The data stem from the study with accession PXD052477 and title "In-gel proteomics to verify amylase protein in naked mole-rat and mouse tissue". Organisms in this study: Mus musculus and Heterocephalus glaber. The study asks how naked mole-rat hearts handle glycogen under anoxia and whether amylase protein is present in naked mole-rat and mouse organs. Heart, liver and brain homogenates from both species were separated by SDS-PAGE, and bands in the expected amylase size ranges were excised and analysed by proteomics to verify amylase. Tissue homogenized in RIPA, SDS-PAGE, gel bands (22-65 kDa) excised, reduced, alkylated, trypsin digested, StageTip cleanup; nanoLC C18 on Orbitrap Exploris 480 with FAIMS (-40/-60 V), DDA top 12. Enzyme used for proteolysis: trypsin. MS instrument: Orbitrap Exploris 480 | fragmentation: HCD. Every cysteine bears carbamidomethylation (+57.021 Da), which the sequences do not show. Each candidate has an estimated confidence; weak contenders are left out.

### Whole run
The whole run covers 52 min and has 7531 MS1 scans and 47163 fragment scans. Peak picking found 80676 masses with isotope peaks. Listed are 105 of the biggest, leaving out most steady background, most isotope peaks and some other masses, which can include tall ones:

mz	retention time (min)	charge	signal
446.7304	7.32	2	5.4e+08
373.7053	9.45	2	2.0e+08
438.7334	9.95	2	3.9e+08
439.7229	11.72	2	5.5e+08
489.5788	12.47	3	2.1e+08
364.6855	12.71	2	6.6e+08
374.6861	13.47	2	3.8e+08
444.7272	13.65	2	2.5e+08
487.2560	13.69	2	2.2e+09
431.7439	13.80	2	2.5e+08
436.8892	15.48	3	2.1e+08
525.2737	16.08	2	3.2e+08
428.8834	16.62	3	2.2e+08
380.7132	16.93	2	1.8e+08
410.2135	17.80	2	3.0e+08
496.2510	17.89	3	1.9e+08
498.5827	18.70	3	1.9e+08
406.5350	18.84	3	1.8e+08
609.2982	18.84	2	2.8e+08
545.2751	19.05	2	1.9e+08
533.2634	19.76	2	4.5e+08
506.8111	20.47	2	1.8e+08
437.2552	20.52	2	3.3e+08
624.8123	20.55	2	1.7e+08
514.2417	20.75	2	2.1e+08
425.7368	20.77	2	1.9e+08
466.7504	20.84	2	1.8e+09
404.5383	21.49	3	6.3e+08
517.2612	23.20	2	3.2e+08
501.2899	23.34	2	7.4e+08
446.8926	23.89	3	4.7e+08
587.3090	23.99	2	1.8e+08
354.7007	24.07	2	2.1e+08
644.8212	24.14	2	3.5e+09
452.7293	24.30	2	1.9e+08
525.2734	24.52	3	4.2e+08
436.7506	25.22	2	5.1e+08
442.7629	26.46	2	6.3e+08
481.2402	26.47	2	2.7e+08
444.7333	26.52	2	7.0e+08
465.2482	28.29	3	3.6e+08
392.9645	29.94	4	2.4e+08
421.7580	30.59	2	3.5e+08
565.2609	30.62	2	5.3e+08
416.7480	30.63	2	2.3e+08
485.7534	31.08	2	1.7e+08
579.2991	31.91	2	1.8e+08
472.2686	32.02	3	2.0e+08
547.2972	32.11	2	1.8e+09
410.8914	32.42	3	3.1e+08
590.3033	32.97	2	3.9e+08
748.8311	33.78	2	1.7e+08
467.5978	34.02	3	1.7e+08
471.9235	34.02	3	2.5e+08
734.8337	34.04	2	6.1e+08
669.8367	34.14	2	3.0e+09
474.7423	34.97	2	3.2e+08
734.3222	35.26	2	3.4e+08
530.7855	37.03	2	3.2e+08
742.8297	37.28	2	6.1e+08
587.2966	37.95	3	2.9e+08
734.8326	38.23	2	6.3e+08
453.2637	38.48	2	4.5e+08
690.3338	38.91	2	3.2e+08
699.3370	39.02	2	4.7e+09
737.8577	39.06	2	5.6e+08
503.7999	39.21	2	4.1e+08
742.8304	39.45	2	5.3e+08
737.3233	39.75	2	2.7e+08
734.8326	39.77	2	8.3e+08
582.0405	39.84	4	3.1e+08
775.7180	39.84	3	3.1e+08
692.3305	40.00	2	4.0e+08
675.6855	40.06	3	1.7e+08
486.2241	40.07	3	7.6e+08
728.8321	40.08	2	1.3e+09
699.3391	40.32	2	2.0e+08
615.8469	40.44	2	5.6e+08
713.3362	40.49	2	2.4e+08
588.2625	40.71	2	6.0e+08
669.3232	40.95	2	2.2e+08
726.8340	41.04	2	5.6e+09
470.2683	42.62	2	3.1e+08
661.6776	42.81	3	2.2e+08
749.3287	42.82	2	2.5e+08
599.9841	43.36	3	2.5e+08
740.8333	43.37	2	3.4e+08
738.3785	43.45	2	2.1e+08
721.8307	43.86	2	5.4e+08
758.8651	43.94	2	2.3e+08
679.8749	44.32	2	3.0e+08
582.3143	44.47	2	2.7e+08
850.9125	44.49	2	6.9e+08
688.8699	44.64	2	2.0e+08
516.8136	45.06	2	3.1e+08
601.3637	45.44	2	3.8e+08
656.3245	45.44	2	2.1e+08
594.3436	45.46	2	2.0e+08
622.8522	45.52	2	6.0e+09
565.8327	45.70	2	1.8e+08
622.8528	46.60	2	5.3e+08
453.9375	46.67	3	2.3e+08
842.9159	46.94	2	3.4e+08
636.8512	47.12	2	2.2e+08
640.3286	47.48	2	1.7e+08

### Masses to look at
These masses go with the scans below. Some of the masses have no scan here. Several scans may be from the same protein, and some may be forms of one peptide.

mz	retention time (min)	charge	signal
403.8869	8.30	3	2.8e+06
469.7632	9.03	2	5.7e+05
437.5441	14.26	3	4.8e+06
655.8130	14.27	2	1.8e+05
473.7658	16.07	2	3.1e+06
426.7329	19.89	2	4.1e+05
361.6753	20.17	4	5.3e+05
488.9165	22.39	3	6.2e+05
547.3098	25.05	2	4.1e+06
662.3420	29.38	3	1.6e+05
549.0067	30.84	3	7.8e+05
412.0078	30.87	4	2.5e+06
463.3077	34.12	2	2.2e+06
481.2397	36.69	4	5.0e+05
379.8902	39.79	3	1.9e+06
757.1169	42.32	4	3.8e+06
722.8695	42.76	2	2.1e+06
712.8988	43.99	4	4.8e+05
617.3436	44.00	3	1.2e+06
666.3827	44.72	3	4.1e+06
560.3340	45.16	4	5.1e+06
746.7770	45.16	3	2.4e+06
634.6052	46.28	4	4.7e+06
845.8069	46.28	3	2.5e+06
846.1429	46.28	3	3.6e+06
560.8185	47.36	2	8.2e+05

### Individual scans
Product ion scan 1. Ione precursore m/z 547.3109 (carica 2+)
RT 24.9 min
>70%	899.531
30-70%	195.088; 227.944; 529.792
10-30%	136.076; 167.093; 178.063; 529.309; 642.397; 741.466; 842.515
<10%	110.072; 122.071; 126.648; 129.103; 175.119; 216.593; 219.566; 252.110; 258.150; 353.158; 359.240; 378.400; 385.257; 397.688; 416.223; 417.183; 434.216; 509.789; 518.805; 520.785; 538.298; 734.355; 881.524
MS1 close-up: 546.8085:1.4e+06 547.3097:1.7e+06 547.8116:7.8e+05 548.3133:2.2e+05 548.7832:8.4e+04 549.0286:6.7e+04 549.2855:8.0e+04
Candidates, best first:
* GHGTVLLSGPR, 0.99
Explained peaks: 899.531 (y9), 195.088 (b2), 642.397 (y6), 167.093 (a2), 741.466 (y7), 842.515 (y8), 529.309 (y5), 518.805 (y10++), 881.524 (y9-H2O), 252.110 (b3), 175.119 (y1), 353.158 (b4), 538.298 (p-H2O++), 416.223 (y4), 434.216 (b5-H2O), 110.072 (imm H), 509.789 (y10-H2O++)

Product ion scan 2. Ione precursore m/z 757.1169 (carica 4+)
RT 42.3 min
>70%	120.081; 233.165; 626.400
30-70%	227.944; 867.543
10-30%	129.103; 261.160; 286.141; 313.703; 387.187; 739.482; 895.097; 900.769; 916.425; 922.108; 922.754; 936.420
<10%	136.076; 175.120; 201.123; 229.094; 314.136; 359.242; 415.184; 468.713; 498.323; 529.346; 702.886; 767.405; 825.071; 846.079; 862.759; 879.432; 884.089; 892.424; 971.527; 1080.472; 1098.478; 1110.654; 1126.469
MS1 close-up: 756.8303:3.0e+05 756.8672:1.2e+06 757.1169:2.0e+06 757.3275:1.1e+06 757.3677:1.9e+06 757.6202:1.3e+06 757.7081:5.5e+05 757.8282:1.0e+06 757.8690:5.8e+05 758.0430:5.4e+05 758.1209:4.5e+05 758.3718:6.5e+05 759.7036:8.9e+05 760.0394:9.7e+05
Candidates, best first:
* FLNN(deam)STEHQCM(ox)QEFMDKKLPGIIAR at M+1, 0.35
* FLN(deam)NSTEHQCM(ox)QEFMDKKLPGIIAR at M+1, 0.35
* FLNNSTEHQ(deam)CM(ox)QEFMDKKLPGIIAR at M+1, 0.10
* FLNNSTEHQCM(ox)Q(deam)EFMDKKLPGIIAR at M+1, 0.10
Explained peaks for the first candidate: 120.081 (imm F), 626.400 (y6), 233.165 (a2), 739.482 (y7), 261.160 (b2), 922.108 (y23+++), 313.703 (y6++), 529.346 (y5), 884.089 (y22+++), 175.120 (y1), 359.242 (y3)

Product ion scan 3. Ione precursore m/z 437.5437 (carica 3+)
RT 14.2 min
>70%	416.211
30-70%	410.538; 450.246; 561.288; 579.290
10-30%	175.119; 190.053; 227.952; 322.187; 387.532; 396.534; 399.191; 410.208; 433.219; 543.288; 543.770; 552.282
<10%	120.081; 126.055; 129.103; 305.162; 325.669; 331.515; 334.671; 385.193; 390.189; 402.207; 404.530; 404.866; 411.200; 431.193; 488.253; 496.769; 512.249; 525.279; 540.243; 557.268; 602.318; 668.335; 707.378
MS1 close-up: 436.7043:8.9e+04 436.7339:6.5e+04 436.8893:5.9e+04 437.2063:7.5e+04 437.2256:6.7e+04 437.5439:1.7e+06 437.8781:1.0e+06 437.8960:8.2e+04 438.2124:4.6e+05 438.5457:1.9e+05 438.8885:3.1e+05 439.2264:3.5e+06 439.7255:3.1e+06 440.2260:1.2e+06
Candidates, best first:
* (ac)-M(ox)EREKEQFR, 0.99
Explained peaks: 416.211 (p-CH4SO+++), 561.288 (y8++), 450.246 (y3), 579.290 (y4), 410.208 (y6-NH3++), 322.187 (y2), 190.053 (b1), 552.282 (y8-H2O++), 543.288 (EREK internal), 433.219 (y3-NH3), 175.119 (y1), 496.769 (y7++), 668.335 (b5-CH4SO), 411.200 (b3-CH4SO), 431.193 (b6++), 707.378 (y5), 540.243 (b4-CH4SO), 488.253 (y7-NH3++), 305.162 (y2-NH3), 120.081 (imm F), 331.515 (y7+++)

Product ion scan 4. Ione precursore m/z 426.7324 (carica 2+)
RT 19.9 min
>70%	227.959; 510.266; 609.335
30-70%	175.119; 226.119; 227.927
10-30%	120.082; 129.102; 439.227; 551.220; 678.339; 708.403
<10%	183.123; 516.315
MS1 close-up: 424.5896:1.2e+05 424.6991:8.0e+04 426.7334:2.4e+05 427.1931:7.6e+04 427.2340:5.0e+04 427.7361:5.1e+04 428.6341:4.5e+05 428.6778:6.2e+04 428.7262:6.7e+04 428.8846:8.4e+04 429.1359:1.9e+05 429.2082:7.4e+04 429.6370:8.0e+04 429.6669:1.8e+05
Candidates, best first:
* GSVVATYR, 0.99
Explained peaks: 609.335 (y5), 510.266 (y4), 226.119 (b3-H2O), 175.119 (y1), 439.227 (y3), 708.403 (y6), 678.339 (b7)

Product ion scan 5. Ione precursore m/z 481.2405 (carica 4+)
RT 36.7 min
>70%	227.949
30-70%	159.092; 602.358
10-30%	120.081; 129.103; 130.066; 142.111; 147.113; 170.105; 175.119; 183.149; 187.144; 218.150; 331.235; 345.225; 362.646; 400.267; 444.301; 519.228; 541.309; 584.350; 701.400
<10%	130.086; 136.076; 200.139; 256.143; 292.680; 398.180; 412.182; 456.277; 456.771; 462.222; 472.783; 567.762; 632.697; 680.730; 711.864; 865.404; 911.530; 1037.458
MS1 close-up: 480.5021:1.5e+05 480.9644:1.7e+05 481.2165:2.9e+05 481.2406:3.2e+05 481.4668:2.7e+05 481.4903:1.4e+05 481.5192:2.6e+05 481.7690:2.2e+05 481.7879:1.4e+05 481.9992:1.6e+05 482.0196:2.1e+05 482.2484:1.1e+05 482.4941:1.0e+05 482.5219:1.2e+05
Candidates, best first:
* ASHGHSM(ox)VVDPWGTVVAR, 0.90
Explained peaks: 602.358 (y6), 159.092 (imm W), 519.228 (b10++), 345.225 (y3), 444.301 (y4), 584.350 (y6-H2O), 175.119 (y1), 362.646 (b7++), 292.680 (y6-H2O++), 1037.458 (b10), 567.762 (b11++), 865.404 (b17-H2O++), 412.182 (b8++)

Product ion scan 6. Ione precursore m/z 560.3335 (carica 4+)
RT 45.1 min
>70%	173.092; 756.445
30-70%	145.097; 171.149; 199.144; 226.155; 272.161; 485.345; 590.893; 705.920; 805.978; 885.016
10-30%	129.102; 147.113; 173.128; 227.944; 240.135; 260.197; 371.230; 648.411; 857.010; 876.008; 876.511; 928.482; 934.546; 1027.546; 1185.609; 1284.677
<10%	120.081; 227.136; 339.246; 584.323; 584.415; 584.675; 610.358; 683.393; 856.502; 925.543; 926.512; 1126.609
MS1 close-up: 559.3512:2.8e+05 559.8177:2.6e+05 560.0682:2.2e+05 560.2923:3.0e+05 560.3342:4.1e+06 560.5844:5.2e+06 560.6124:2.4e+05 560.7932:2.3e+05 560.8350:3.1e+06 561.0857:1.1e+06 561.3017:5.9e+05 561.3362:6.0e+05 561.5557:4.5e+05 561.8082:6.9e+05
Candidates, best first:
* TAVVVGTVTDDVRVLEVPKLK, 0.99
Explained peaks: 756.445 (y13++), 173.092 (b2), 171.149 (VV-CO internal), 885.016 (y16++), 145.097 (a2), 272.161 (b3), 485.345 (y4), 226.155 (PK internal), 590.893 (y10++), 199.144 (VV internal), 705.920 (y12++), 805.978 (y14++), 129.102 (y1-H2O), 371.230 (b4), 260.197 (y2), 934.546 (y17++), 648.411 (y11++), 876.511 (y16-H2O++ isotope), 857.010 (y15++ isotope), 876.008 (y16-H2O++), 147.113 (y1), 925.543 (y17-H2O++), 856.502 (y15++), 584.415 (y5), 610.358 (b7-H2O)

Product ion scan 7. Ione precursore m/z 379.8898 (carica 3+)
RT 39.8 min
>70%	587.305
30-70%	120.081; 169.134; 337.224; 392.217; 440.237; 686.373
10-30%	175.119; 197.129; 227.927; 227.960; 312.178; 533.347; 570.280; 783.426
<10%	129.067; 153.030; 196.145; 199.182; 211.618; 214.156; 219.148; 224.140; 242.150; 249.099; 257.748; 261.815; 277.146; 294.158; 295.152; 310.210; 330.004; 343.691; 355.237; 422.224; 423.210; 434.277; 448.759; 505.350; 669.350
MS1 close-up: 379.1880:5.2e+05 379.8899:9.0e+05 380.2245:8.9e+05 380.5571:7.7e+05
Candidates, best first:
* QLLPVFQHR, 0.99
Explained peaks: 587.305 (y4), 392.217 (y6++), 337.224 (b3-H2O), 169.134 (PV-CO internal), 686.373 (y5), 440.237 (y3), 120.081 (imm F), 197.129 (PV internal), 175.119 (y1), 783.426 (y6), 312.178 (y2), 533.347 (b5-H2O), 570.280 (y4-NH3), 423.210 (y3-NH3), 294.158 (y4++), 214.156 (a2), 224.140 (b2-H2O), 261.815 (y6+++), 434.277 (b4-H2O), 355.237 (b3), 343.691 (y5++), 295.152 (y2-NH3), 669.350 (y5-NH3), 422.224 (y3-H2O), 448.759 (y7++), 310.210 (LPV internal), 242.150 (b2)

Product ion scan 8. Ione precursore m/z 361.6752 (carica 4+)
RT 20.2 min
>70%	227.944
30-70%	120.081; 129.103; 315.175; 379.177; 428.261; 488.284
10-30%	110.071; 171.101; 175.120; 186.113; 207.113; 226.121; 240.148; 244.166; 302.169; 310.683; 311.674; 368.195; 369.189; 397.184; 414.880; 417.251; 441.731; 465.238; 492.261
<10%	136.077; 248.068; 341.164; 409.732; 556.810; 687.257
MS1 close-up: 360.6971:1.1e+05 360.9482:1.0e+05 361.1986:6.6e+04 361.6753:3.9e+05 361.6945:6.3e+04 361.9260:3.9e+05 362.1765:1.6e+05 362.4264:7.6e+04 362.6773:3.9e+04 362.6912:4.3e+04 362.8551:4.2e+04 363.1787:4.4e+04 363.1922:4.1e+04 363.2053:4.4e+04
Candidates, best first:
* M(ox)REEFDKIGM(ox)R, 0.99
Explained peaks: 379.177 (y3), 120.081 (imm F), 428.261 (y4-CH4SO), 492.261 (y4), 368.195 (y6++), 175.120 (y1), 369.189 (b3-CH4SO), 310.683 (y5++), 441.731 (y7++), 240.148 (b2-CH4SO), 302.169 (y5-NH3++), 409.732 (y7-CH4SO++)

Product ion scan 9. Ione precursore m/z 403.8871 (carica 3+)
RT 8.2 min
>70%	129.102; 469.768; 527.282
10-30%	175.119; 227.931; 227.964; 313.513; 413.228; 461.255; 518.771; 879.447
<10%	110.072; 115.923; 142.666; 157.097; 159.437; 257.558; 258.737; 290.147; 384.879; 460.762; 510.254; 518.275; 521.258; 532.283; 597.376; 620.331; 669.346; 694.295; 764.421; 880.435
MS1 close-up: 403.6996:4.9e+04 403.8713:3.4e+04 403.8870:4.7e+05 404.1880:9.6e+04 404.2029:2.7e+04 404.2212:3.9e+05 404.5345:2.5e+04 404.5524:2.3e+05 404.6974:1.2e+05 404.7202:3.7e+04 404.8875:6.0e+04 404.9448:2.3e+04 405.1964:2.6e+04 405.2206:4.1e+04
Candidates, best first:
* GVDIRHNKDR, 0.99
Explained peaks: 527.282 (y8++), 129.102 (a2), 469.768 (y7++), 175.119 (y1), 461.255 (y7-NH3++), 518.771 (y8-NH3++), 413.228 (y6++), 313.513 (y7+++), 669.346 (y5), 532.283 (y4), 518.275 (b9++), 157.097 (b2), 110.072 (imm H), 460.762 (b8++), 290.147 (y2), 384.879 (y9+++)

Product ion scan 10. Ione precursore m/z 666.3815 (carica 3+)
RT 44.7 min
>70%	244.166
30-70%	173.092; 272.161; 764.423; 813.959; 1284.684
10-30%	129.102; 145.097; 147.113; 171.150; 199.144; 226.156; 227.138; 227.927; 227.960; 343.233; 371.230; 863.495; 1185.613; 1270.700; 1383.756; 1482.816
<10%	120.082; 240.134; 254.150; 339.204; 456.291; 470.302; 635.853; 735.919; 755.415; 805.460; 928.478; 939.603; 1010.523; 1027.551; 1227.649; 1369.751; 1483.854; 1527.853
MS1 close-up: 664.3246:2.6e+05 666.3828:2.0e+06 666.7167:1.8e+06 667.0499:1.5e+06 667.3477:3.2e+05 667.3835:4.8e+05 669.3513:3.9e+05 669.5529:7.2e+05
Against scan 6, the neutral mass is about 241.18 Da lighter. Recurring here: scan 6's b2, b3, b4 and y1. Shifted by that mass, divided by the ion's charge: scan 6's y4 to 244.166 (y2 here), y5 to 343.233 (y3 here), y13++ to 635.853 (y11++ here), y15++ to 735.919 (y13++ here), y16++ to 764.423 (y14++ here).
Candidates, best first:
* TAVVVGTVTDDVRVLEVPK, 0.99
Explained peaks: 244.166 (y2), 173.092 (b2), 272.161 (b3), 764.423 (y14++), 813.959 (y15++), 371.230 (b4), 145.097 (a2), 171.150 (VV-CO internal), 199.144 (VV internal), 863.495 (y16++), 343.233 (y3), 1270.700 (y11), 227.138 (y2-NH3), 129.102 (y1-H2O), 226.156 (y2-H2O), 147.113 (y1), 470.302 (b5), 735.919 (y13++), 939.603 (y8), 635.853 (y11++), 755.415 (y14-H2O++), 254.150 (b3-H2O), 1527.853 (y14)

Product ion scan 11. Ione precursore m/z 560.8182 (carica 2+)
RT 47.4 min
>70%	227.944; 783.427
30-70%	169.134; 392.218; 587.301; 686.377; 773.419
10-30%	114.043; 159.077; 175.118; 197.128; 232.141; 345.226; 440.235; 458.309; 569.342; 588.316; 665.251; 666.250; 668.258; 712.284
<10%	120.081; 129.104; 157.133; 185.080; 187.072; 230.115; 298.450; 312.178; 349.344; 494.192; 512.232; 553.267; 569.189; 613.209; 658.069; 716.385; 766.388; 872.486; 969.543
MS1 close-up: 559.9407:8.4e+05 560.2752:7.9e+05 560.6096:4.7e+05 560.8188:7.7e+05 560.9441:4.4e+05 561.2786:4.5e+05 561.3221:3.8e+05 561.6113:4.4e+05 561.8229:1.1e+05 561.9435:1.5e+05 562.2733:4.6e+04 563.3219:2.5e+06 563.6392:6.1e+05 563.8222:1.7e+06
Relative to scan 7, the neutral mass is about 17.03 Da lighter. The peaks in common include that scan's y1, y2, y3, y4, y5, y6 and y6++.
Candidates, best first:
* (pyro)-QLLPVFQHR, 0.99
Explained peaks: 783.427 (y6), 587.301 (y4), 392.218 (y6++), 686.377 (y5), 175.118 (y1), 197.128 (a2), 440.235 (y3), 312.178 (y2), 120.081 (imm F), 766.388 (y6-NH3)

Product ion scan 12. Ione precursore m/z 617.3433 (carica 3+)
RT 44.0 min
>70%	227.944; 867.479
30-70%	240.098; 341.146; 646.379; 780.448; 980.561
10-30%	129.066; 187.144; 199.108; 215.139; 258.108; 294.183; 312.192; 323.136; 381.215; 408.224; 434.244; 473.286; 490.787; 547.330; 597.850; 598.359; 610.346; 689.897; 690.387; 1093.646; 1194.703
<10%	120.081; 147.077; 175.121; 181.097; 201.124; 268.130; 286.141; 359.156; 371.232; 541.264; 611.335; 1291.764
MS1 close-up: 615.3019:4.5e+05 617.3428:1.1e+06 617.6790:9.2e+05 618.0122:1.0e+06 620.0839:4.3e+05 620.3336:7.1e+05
Candidates, best first:
* EQTLSPTIISGLHNIAR, 0.99
Explained peaks: 867.479 (y8), 980.561 (y9), 646.379 (y12++), 780.448 (y7), 341.146 (b3-H2O), 240.098 (b2-H2O), 610.346 (y5), 1093.646 (y10), 312.192 (PTI internal), 1194.703 (y11), 199.108 (PT internal), 547.330 (y10++), 187.144 (TL-CO internal), 490.787 (y9++), 294.183 (PTI-H2O internal), 473.286 (y4), 434.244 (y8++), 215.139 (TL internal), 689.897 (y13++), 258.108 (b2), 597.850 (y11++), 175.121 (y1), 286.141 (SPT internal), 359.156 (b3), 1291.764 (y12), 541.264 (b5-H2O), 181.097 (PT-H2O internal), 268.130 (SPT-H2O internal), 611.335 (p-H2O+++), 201.124 (LS internal), 371.232 (IISG internal)

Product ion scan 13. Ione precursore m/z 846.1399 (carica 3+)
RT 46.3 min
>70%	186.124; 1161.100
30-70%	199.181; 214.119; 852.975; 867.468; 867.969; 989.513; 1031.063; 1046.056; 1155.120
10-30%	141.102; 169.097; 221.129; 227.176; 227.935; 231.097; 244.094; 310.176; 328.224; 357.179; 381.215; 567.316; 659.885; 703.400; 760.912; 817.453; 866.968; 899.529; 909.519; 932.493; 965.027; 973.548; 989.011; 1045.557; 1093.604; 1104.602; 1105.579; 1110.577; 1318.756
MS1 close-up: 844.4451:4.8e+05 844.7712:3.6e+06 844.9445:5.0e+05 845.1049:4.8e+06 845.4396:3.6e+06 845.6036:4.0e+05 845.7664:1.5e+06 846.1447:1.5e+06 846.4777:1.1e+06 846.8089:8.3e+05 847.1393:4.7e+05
Candidates, best first:
* ILTFDQLALDSPKGHGTVLLSGPR at M+1, 0.99
Explained peaks: 1155.120 (y22++), 199.181 (a2), 852.975 (y17++), 1031.063 (y20++), 909.519 (y18++), 227.176 (b2), 703.400 (y14++), 1104.602 (y21++), 817.453 (y16++), 760.912 (y15++), 1093.604 (y11), 973.548 (y19++), 899.529 (y9), 1318.756 (y13), 965.027 (y19-NH3++), 659.885 (y13++), 328.224 (b3), 357.179 (DQL internal)

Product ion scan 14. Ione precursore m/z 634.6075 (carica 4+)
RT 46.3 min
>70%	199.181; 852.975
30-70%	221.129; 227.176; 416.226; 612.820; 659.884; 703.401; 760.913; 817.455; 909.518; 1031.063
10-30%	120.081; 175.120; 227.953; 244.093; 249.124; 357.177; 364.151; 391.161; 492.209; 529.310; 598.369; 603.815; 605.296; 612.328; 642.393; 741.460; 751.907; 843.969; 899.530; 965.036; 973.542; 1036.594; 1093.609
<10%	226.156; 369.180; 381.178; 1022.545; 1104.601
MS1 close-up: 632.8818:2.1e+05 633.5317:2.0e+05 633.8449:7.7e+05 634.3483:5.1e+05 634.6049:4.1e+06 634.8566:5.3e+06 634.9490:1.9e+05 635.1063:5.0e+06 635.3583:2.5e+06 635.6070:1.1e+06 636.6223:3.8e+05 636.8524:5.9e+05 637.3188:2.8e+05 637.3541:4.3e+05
Compared with scan 1, the neutral mass is about 1441.79 Da heavier. Recurring here: scan 1's y1, y4, y5, y6, y7 and y9.
Candidates, best first:
* ILTFDQLALDSPKGHGTVLLSGPR, 0.99
Explained peaks: 852.975 (y17++), 199.181 (a2), 221.129 (TF-CO internal), 909.518 (y18++), 817.455 (y16++), 1031.063 (y20++), 703.401 (y14++), 760.913 (y15++), 227.176 (b2), 659.884 (y13++), 416.226 (y4), 529.310 (y5), 642.393 (y6), 899.530 (y9), 1093.609 (y11), 120.081 (imm F), 244.093 (DQ internal), 249.124 (TF internal), 965.036 (y19-NH3++), 391.161 (FDQ internal), 364.151 (TFD internal), 843.969 (y17-H2O++), 973.542 (y19++), 492.209 (TFDQ internal), 751.907 (y15-H2O++), 1036.594 (y10), 175.120 (y1), 741.460 (y7), 357.177 (DQL internal), 226.156 (PK internal), 1022.545 (y20-NH3++), 1104.601 (y21++)

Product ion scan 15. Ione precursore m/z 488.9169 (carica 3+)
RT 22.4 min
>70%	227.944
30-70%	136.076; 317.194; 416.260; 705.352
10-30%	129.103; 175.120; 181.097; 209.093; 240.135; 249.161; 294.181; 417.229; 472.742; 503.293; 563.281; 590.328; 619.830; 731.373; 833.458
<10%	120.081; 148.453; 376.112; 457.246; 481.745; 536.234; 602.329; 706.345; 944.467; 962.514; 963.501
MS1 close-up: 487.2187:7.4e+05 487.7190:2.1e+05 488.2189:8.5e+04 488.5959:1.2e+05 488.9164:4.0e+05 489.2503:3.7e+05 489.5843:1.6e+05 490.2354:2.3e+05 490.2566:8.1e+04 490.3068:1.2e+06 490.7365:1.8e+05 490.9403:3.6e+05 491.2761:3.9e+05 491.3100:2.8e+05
Candidates, best first:
* EPLYEKDSSVAAR, 0.99
Explained peaks: 317.194 (y3), 705.352 (y7), 136.076 (imm Y), 416.260 (y4), 590.328 (y6), 472.742 (y9-H2O++), 503.293 (y5), 209.093 (b2-H2O), 175.120 (y1), 417.229 (y8++), 563.281 (y10++), 619.830 (y11++), 833.458 (y8), 536.234 (YEKD internal), 481.745 (y9++), 944.467 (y9-H2O)

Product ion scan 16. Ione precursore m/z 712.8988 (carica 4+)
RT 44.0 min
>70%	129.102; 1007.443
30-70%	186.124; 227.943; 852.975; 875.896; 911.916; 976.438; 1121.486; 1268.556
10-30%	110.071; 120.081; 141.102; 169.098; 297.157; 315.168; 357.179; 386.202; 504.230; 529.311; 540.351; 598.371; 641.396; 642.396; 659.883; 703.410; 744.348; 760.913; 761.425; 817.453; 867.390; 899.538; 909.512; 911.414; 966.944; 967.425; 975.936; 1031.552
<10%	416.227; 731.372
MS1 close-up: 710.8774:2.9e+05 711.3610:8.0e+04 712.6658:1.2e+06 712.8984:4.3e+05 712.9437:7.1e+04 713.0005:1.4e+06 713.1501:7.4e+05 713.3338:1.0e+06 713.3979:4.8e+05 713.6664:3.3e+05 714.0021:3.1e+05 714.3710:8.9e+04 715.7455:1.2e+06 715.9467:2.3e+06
Relative to scan 14, the neutral mass is about 313.17 Da heavier. Shared peaks include scan 14's y6, y9, y13++, y14++, y15++, y16++, y17++ and y18++. Moved by the same mass: that scan's b2 to 540.351 (b6 here).
Candidates, best first:
* AGGKILTFDQLALDSPKGHGTVLLSGPR, 0.90
Explained peaks: 852.975 (y17++), 817.453 (y16++), 760.913 (y15++), 110.071 (imm H), 120.081 (imm F), 1031.552 (b10), 297.157 (b4-NH3), 642.396 (y6), 529.311 (y5), 703.410 (y14++), 899.538 (y9), 641.396 (b7), 659.883 (y13++), 909.512 (y18++), 540.351 (b6), 357.179 (DQL internal), 416.227 (y4)

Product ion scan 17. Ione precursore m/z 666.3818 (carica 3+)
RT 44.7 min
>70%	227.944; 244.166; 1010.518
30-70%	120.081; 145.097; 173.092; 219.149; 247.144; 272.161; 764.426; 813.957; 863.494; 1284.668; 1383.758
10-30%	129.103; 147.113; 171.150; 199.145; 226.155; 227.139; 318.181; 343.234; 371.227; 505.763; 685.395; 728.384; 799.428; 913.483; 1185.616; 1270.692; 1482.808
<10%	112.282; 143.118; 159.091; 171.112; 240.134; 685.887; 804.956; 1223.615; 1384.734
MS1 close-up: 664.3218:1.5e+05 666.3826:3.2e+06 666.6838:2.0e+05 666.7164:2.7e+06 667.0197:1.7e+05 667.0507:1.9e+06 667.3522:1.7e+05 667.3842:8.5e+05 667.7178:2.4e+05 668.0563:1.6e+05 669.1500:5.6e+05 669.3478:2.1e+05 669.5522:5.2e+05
The same precursor as scan 10 and at about the same time. Shared peaks include scan 10's b4, y1, y2, y3, y11, y14++, y15++ and y16++.
Candidates, best first:
* TAVVVGTVTDDVRVLEVPK, 0.99
Explained peaks: 244.166 (y2), 272.161 (b3), 173.092 (b2), 813.957 (y15++), 764.426 (y14++), 863.494 (y16++), 145.097 (a2), 371.227 (b4), 1270.692 (y11), 171.150 (VV-CO internal), 129.103 (y1-H2O), 343.234 (y3), 199.145 (VV internal), 226.155 (y2-H2O), 227.139 (y2-NH3), 685.395 (y12++), 147.113 (y1), 171.112 (AV internal), 804.956 (y15-H2O++), 143.118 (AV-CO internal)

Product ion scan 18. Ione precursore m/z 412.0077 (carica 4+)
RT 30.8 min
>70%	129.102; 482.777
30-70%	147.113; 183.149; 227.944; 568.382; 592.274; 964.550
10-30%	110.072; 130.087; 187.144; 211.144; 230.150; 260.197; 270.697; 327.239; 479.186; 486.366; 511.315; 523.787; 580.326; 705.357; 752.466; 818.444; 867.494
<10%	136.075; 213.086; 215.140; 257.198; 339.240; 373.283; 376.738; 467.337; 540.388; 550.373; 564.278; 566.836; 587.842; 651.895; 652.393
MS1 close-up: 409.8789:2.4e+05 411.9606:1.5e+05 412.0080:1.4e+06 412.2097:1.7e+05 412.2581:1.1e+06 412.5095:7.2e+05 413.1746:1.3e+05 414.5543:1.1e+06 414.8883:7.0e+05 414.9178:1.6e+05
Candidates, best first:
* ITKKPIPDEHLILK, 0.99
Explained peaks: 129.102 (y1-H2O), 482.777 (y8++), 964.550 (y8), 183.149 (PI-CO internal), 568.382 (b5), 592.274 (PDEHL internal), 147.113 (y1), 705.357 (PDEHLI internal), 867.494 (y7), 260.197 (y2), 130.087 (y1-NH3), 511.315 (y13+++), 187.144 (y3++), 230.150 (TK internal), 110.072 (imm H), 752.466 (y6), 580.326 (b10++), 479.186 (PDEH internal), 211.144 (PI internal), 486.366 (y4), 373.283 (y3), 652.393 (y11++ isotope), 550.373 (b5-H2O), 651.895 (y11++), 215.140 (b2), 339.240 (KPI internal), 467.337 (KKPI internal), 257.198 (KK internal), 213.086 (PD internal), 376.738 (y6++), 587.842 (y10++), 540.388 (a5)

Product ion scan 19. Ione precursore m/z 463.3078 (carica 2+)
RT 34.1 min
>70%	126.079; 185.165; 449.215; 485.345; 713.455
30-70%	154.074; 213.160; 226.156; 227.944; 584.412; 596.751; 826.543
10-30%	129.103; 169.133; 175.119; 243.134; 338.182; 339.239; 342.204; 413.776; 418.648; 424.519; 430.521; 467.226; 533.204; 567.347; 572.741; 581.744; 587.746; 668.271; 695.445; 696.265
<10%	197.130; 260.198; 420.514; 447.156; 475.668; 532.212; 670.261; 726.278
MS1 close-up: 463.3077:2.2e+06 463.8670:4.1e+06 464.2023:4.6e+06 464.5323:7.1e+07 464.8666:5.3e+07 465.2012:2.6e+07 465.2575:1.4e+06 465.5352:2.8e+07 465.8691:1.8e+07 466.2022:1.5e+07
Relative to scan 6, this peptide measures about 1312.70 Da lighter. The peaks in common include that scan's y2, y4 and y5.
Candidates, best first:
* VLEVPKLK, 0.90
Explained peaks: 485.345 (y4), 185.165 (a2), 713.455 (y6), 213.160 (b2), 584.412 (y5), 826.543 (y7), 695.445 (y6-H2O), 339.239 (PKL internal), 342.204 (b3), 129.103 (y1-H2O), 413.776 (y7++), 260.198 (y2)

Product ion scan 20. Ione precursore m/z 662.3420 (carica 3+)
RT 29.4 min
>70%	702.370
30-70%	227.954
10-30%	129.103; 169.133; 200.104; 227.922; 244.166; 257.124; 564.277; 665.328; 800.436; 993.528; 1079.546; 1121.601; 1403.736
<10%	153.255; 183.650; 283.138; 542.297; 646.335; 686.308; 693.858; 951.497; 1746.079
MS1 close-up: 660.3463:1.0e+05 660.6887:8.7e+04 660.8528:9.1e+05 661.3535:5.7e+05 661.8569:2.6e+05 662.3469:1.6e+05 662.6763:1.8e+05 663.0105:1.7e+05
Candidates, best first:
* AQGEPVPGQQSLKTPYER, 0.90
Explained peaks: 702.370 (y12++), 1403.736 (y12), 200.104 (b2), 665.328 (y5), 800.436 (y14++), 1121.601 (y9), 564.277 (y4), 993.528 (y8), 257.124 (b3), 693.858 (y12-NH3++)

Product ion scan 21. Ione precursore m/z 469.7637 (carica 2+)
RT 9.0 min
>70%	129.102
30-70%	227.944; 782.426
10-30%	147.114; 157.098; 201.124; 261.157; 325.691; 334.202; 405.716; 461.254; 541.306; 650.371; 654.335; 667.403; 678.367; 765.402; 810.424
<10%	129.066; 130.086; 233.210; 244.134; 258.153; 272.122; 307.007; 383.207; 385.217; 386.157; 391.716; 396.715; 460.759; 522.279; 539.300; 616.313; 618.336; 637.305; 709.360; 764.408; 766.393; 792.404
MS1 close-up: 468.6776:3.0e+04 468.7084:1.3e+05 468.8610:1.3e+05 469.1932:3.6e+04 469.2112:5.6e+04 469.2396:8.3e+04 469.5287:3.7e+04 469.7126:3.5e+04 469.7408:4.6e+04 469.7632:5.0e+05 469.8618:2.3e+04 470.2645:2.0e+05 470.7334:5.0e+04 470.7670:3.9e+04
Relative to scan 9, this peptide measures about 271.13 Da lighter. The peaks in common include scan 9's b2. Moved by the same mass, divided by the ion's charge: scan 9's y4 to 261.157 (y2 here), y7++ to 334.202 (y5++ here), y8++ to 391.716 (y6++ here).
Candidates, best first:
* GVDIRHNK, 0.95
Explained peaks: 129.102 (a2), 782.426 (y6), 334.202 (y5++), 667.403 (y5), 765.402 (y6-NH3), 678.367 (b6), 541.306 (b5), 157.098 (b2), 325.691 (y5-NH3++), 461.254 (p-NH3++), 147.114 (y1), 261.157 (y2), 650.371 (y5-NH3), 792.404 (b7), 522.279 (DIRH internal), 130.086 (y1-NH3), 272.122 (b3), 383.207 (y6-NH3++), 460.759 (p-H2O++), 764.408 (y6-H2O), 385.217 (DIR internal), 391.716 (y6++), 396.715 (b7++), 244.134 (a3)

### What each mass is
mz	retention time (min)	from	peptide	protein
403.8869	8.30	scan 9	GVDIRHNKDR	Rpl18
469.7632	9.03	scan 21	GVDIRHNK	Rpl18
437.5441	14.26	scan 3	(ac)-M(ox)EREKEQFR	a variant or close relative of Hnrnpa2b1
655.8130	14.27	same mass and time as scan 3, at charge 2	(ac)-M(ox)EREKEQFR	a variant or close relative of Hnrnpa2b1
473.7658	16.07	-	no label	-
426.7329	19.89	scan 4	GSVVATYR	Nit1
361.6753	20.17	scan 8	M(ox)REEFDKIGM(ox)R	Nudt21
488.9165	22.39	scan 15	EPLYEKDSSVAAR	Nudt21
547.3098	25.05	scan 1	GHGTVLLSGPR	Rpl18
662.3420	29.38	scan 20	AQGEPVPGQQSLKTPYER	Sec31a
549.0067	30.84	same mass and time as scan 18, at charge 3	ITKKPIPDEHLILK	Sec31a
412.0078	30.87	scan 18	ITKKPIPDEHLILK	Sec31a
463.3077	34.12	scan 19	VLEVPKLK	Rpl18
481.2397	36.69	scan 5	ASHGHSM(ox)VVDPWGTVVAR	Nit1
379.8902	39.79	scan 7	QLLPVFQHR	Nit1
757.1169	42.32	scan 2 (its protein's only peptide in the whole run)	FLNN(deam)STEHQCM(ox)QEFMDKKLPGIIAR at M+1 (uncertain)	Hnmt (rests on one peptide)
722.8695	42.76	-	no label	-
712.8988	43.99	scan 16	AGGKILTFDQLALDSPKGHGTVLLSGPR	Rpl18
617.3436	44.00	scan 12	EQTLSPTIISGLHNIAR	Sec31a
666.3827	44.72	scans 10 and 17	TAVVVGTVTDDVRVLEVPK	Rpl18
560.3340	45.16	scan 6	TAVVVGTVTDDVRVLEVPKLK	Rpl18
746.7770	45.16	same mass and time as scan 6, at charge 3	TAVVVGTVTDDVRVLEVPKLK	Rpl18
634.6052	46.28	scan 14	ILTFDQLALDSPKGHGTVLLSGPR	Rpl18
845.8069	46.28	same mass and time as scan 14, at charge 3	ILTFDQLALDSPKGHGTVLLSGPR	Rpl18
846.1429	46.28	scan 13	ILTFDQLALDSPKGHGTVLLSGPR at M+1	Rpl18
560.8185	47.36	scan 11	(pyro)-QLLPVFQHR	Nit1

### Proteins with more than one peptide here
- Scans 1, 6, 9, 10, 13, 14, 16, 17, 19 and 21: 8 peptides of 60S ribosomal protein L18 (Rpl18, G5B890, Heterocephalus glaber). These scans cover residues 2-11, 79-99 and 116-143 of its 188 residues.
- Scans 4, 5, 7 and 11: 3 peptides of Deaminated glutathione amidase (Nit1, A0AAX6PSX8, Heterocephalus glaber). These scans cover residues 166-173, 280-297 and 319-327 of its 340 residues.
- Scans 8 and 15: 2 peptides of Cleavage and polyadenylation specificity factor subunit 5 (Nudt21, Q9CQF3, Mus musculus). These scans cover residues 51-63 and 67-77 of its 227 residues.
- Scans 12, 18 and 20: 3 peptides of Protein transport protein Sec31A (Sec31a, A0AAX6T4X7, Heterocephalus glaber). These scans cover residues 789-806, 1136-1149 and 1188-1204 of its 1249 residues.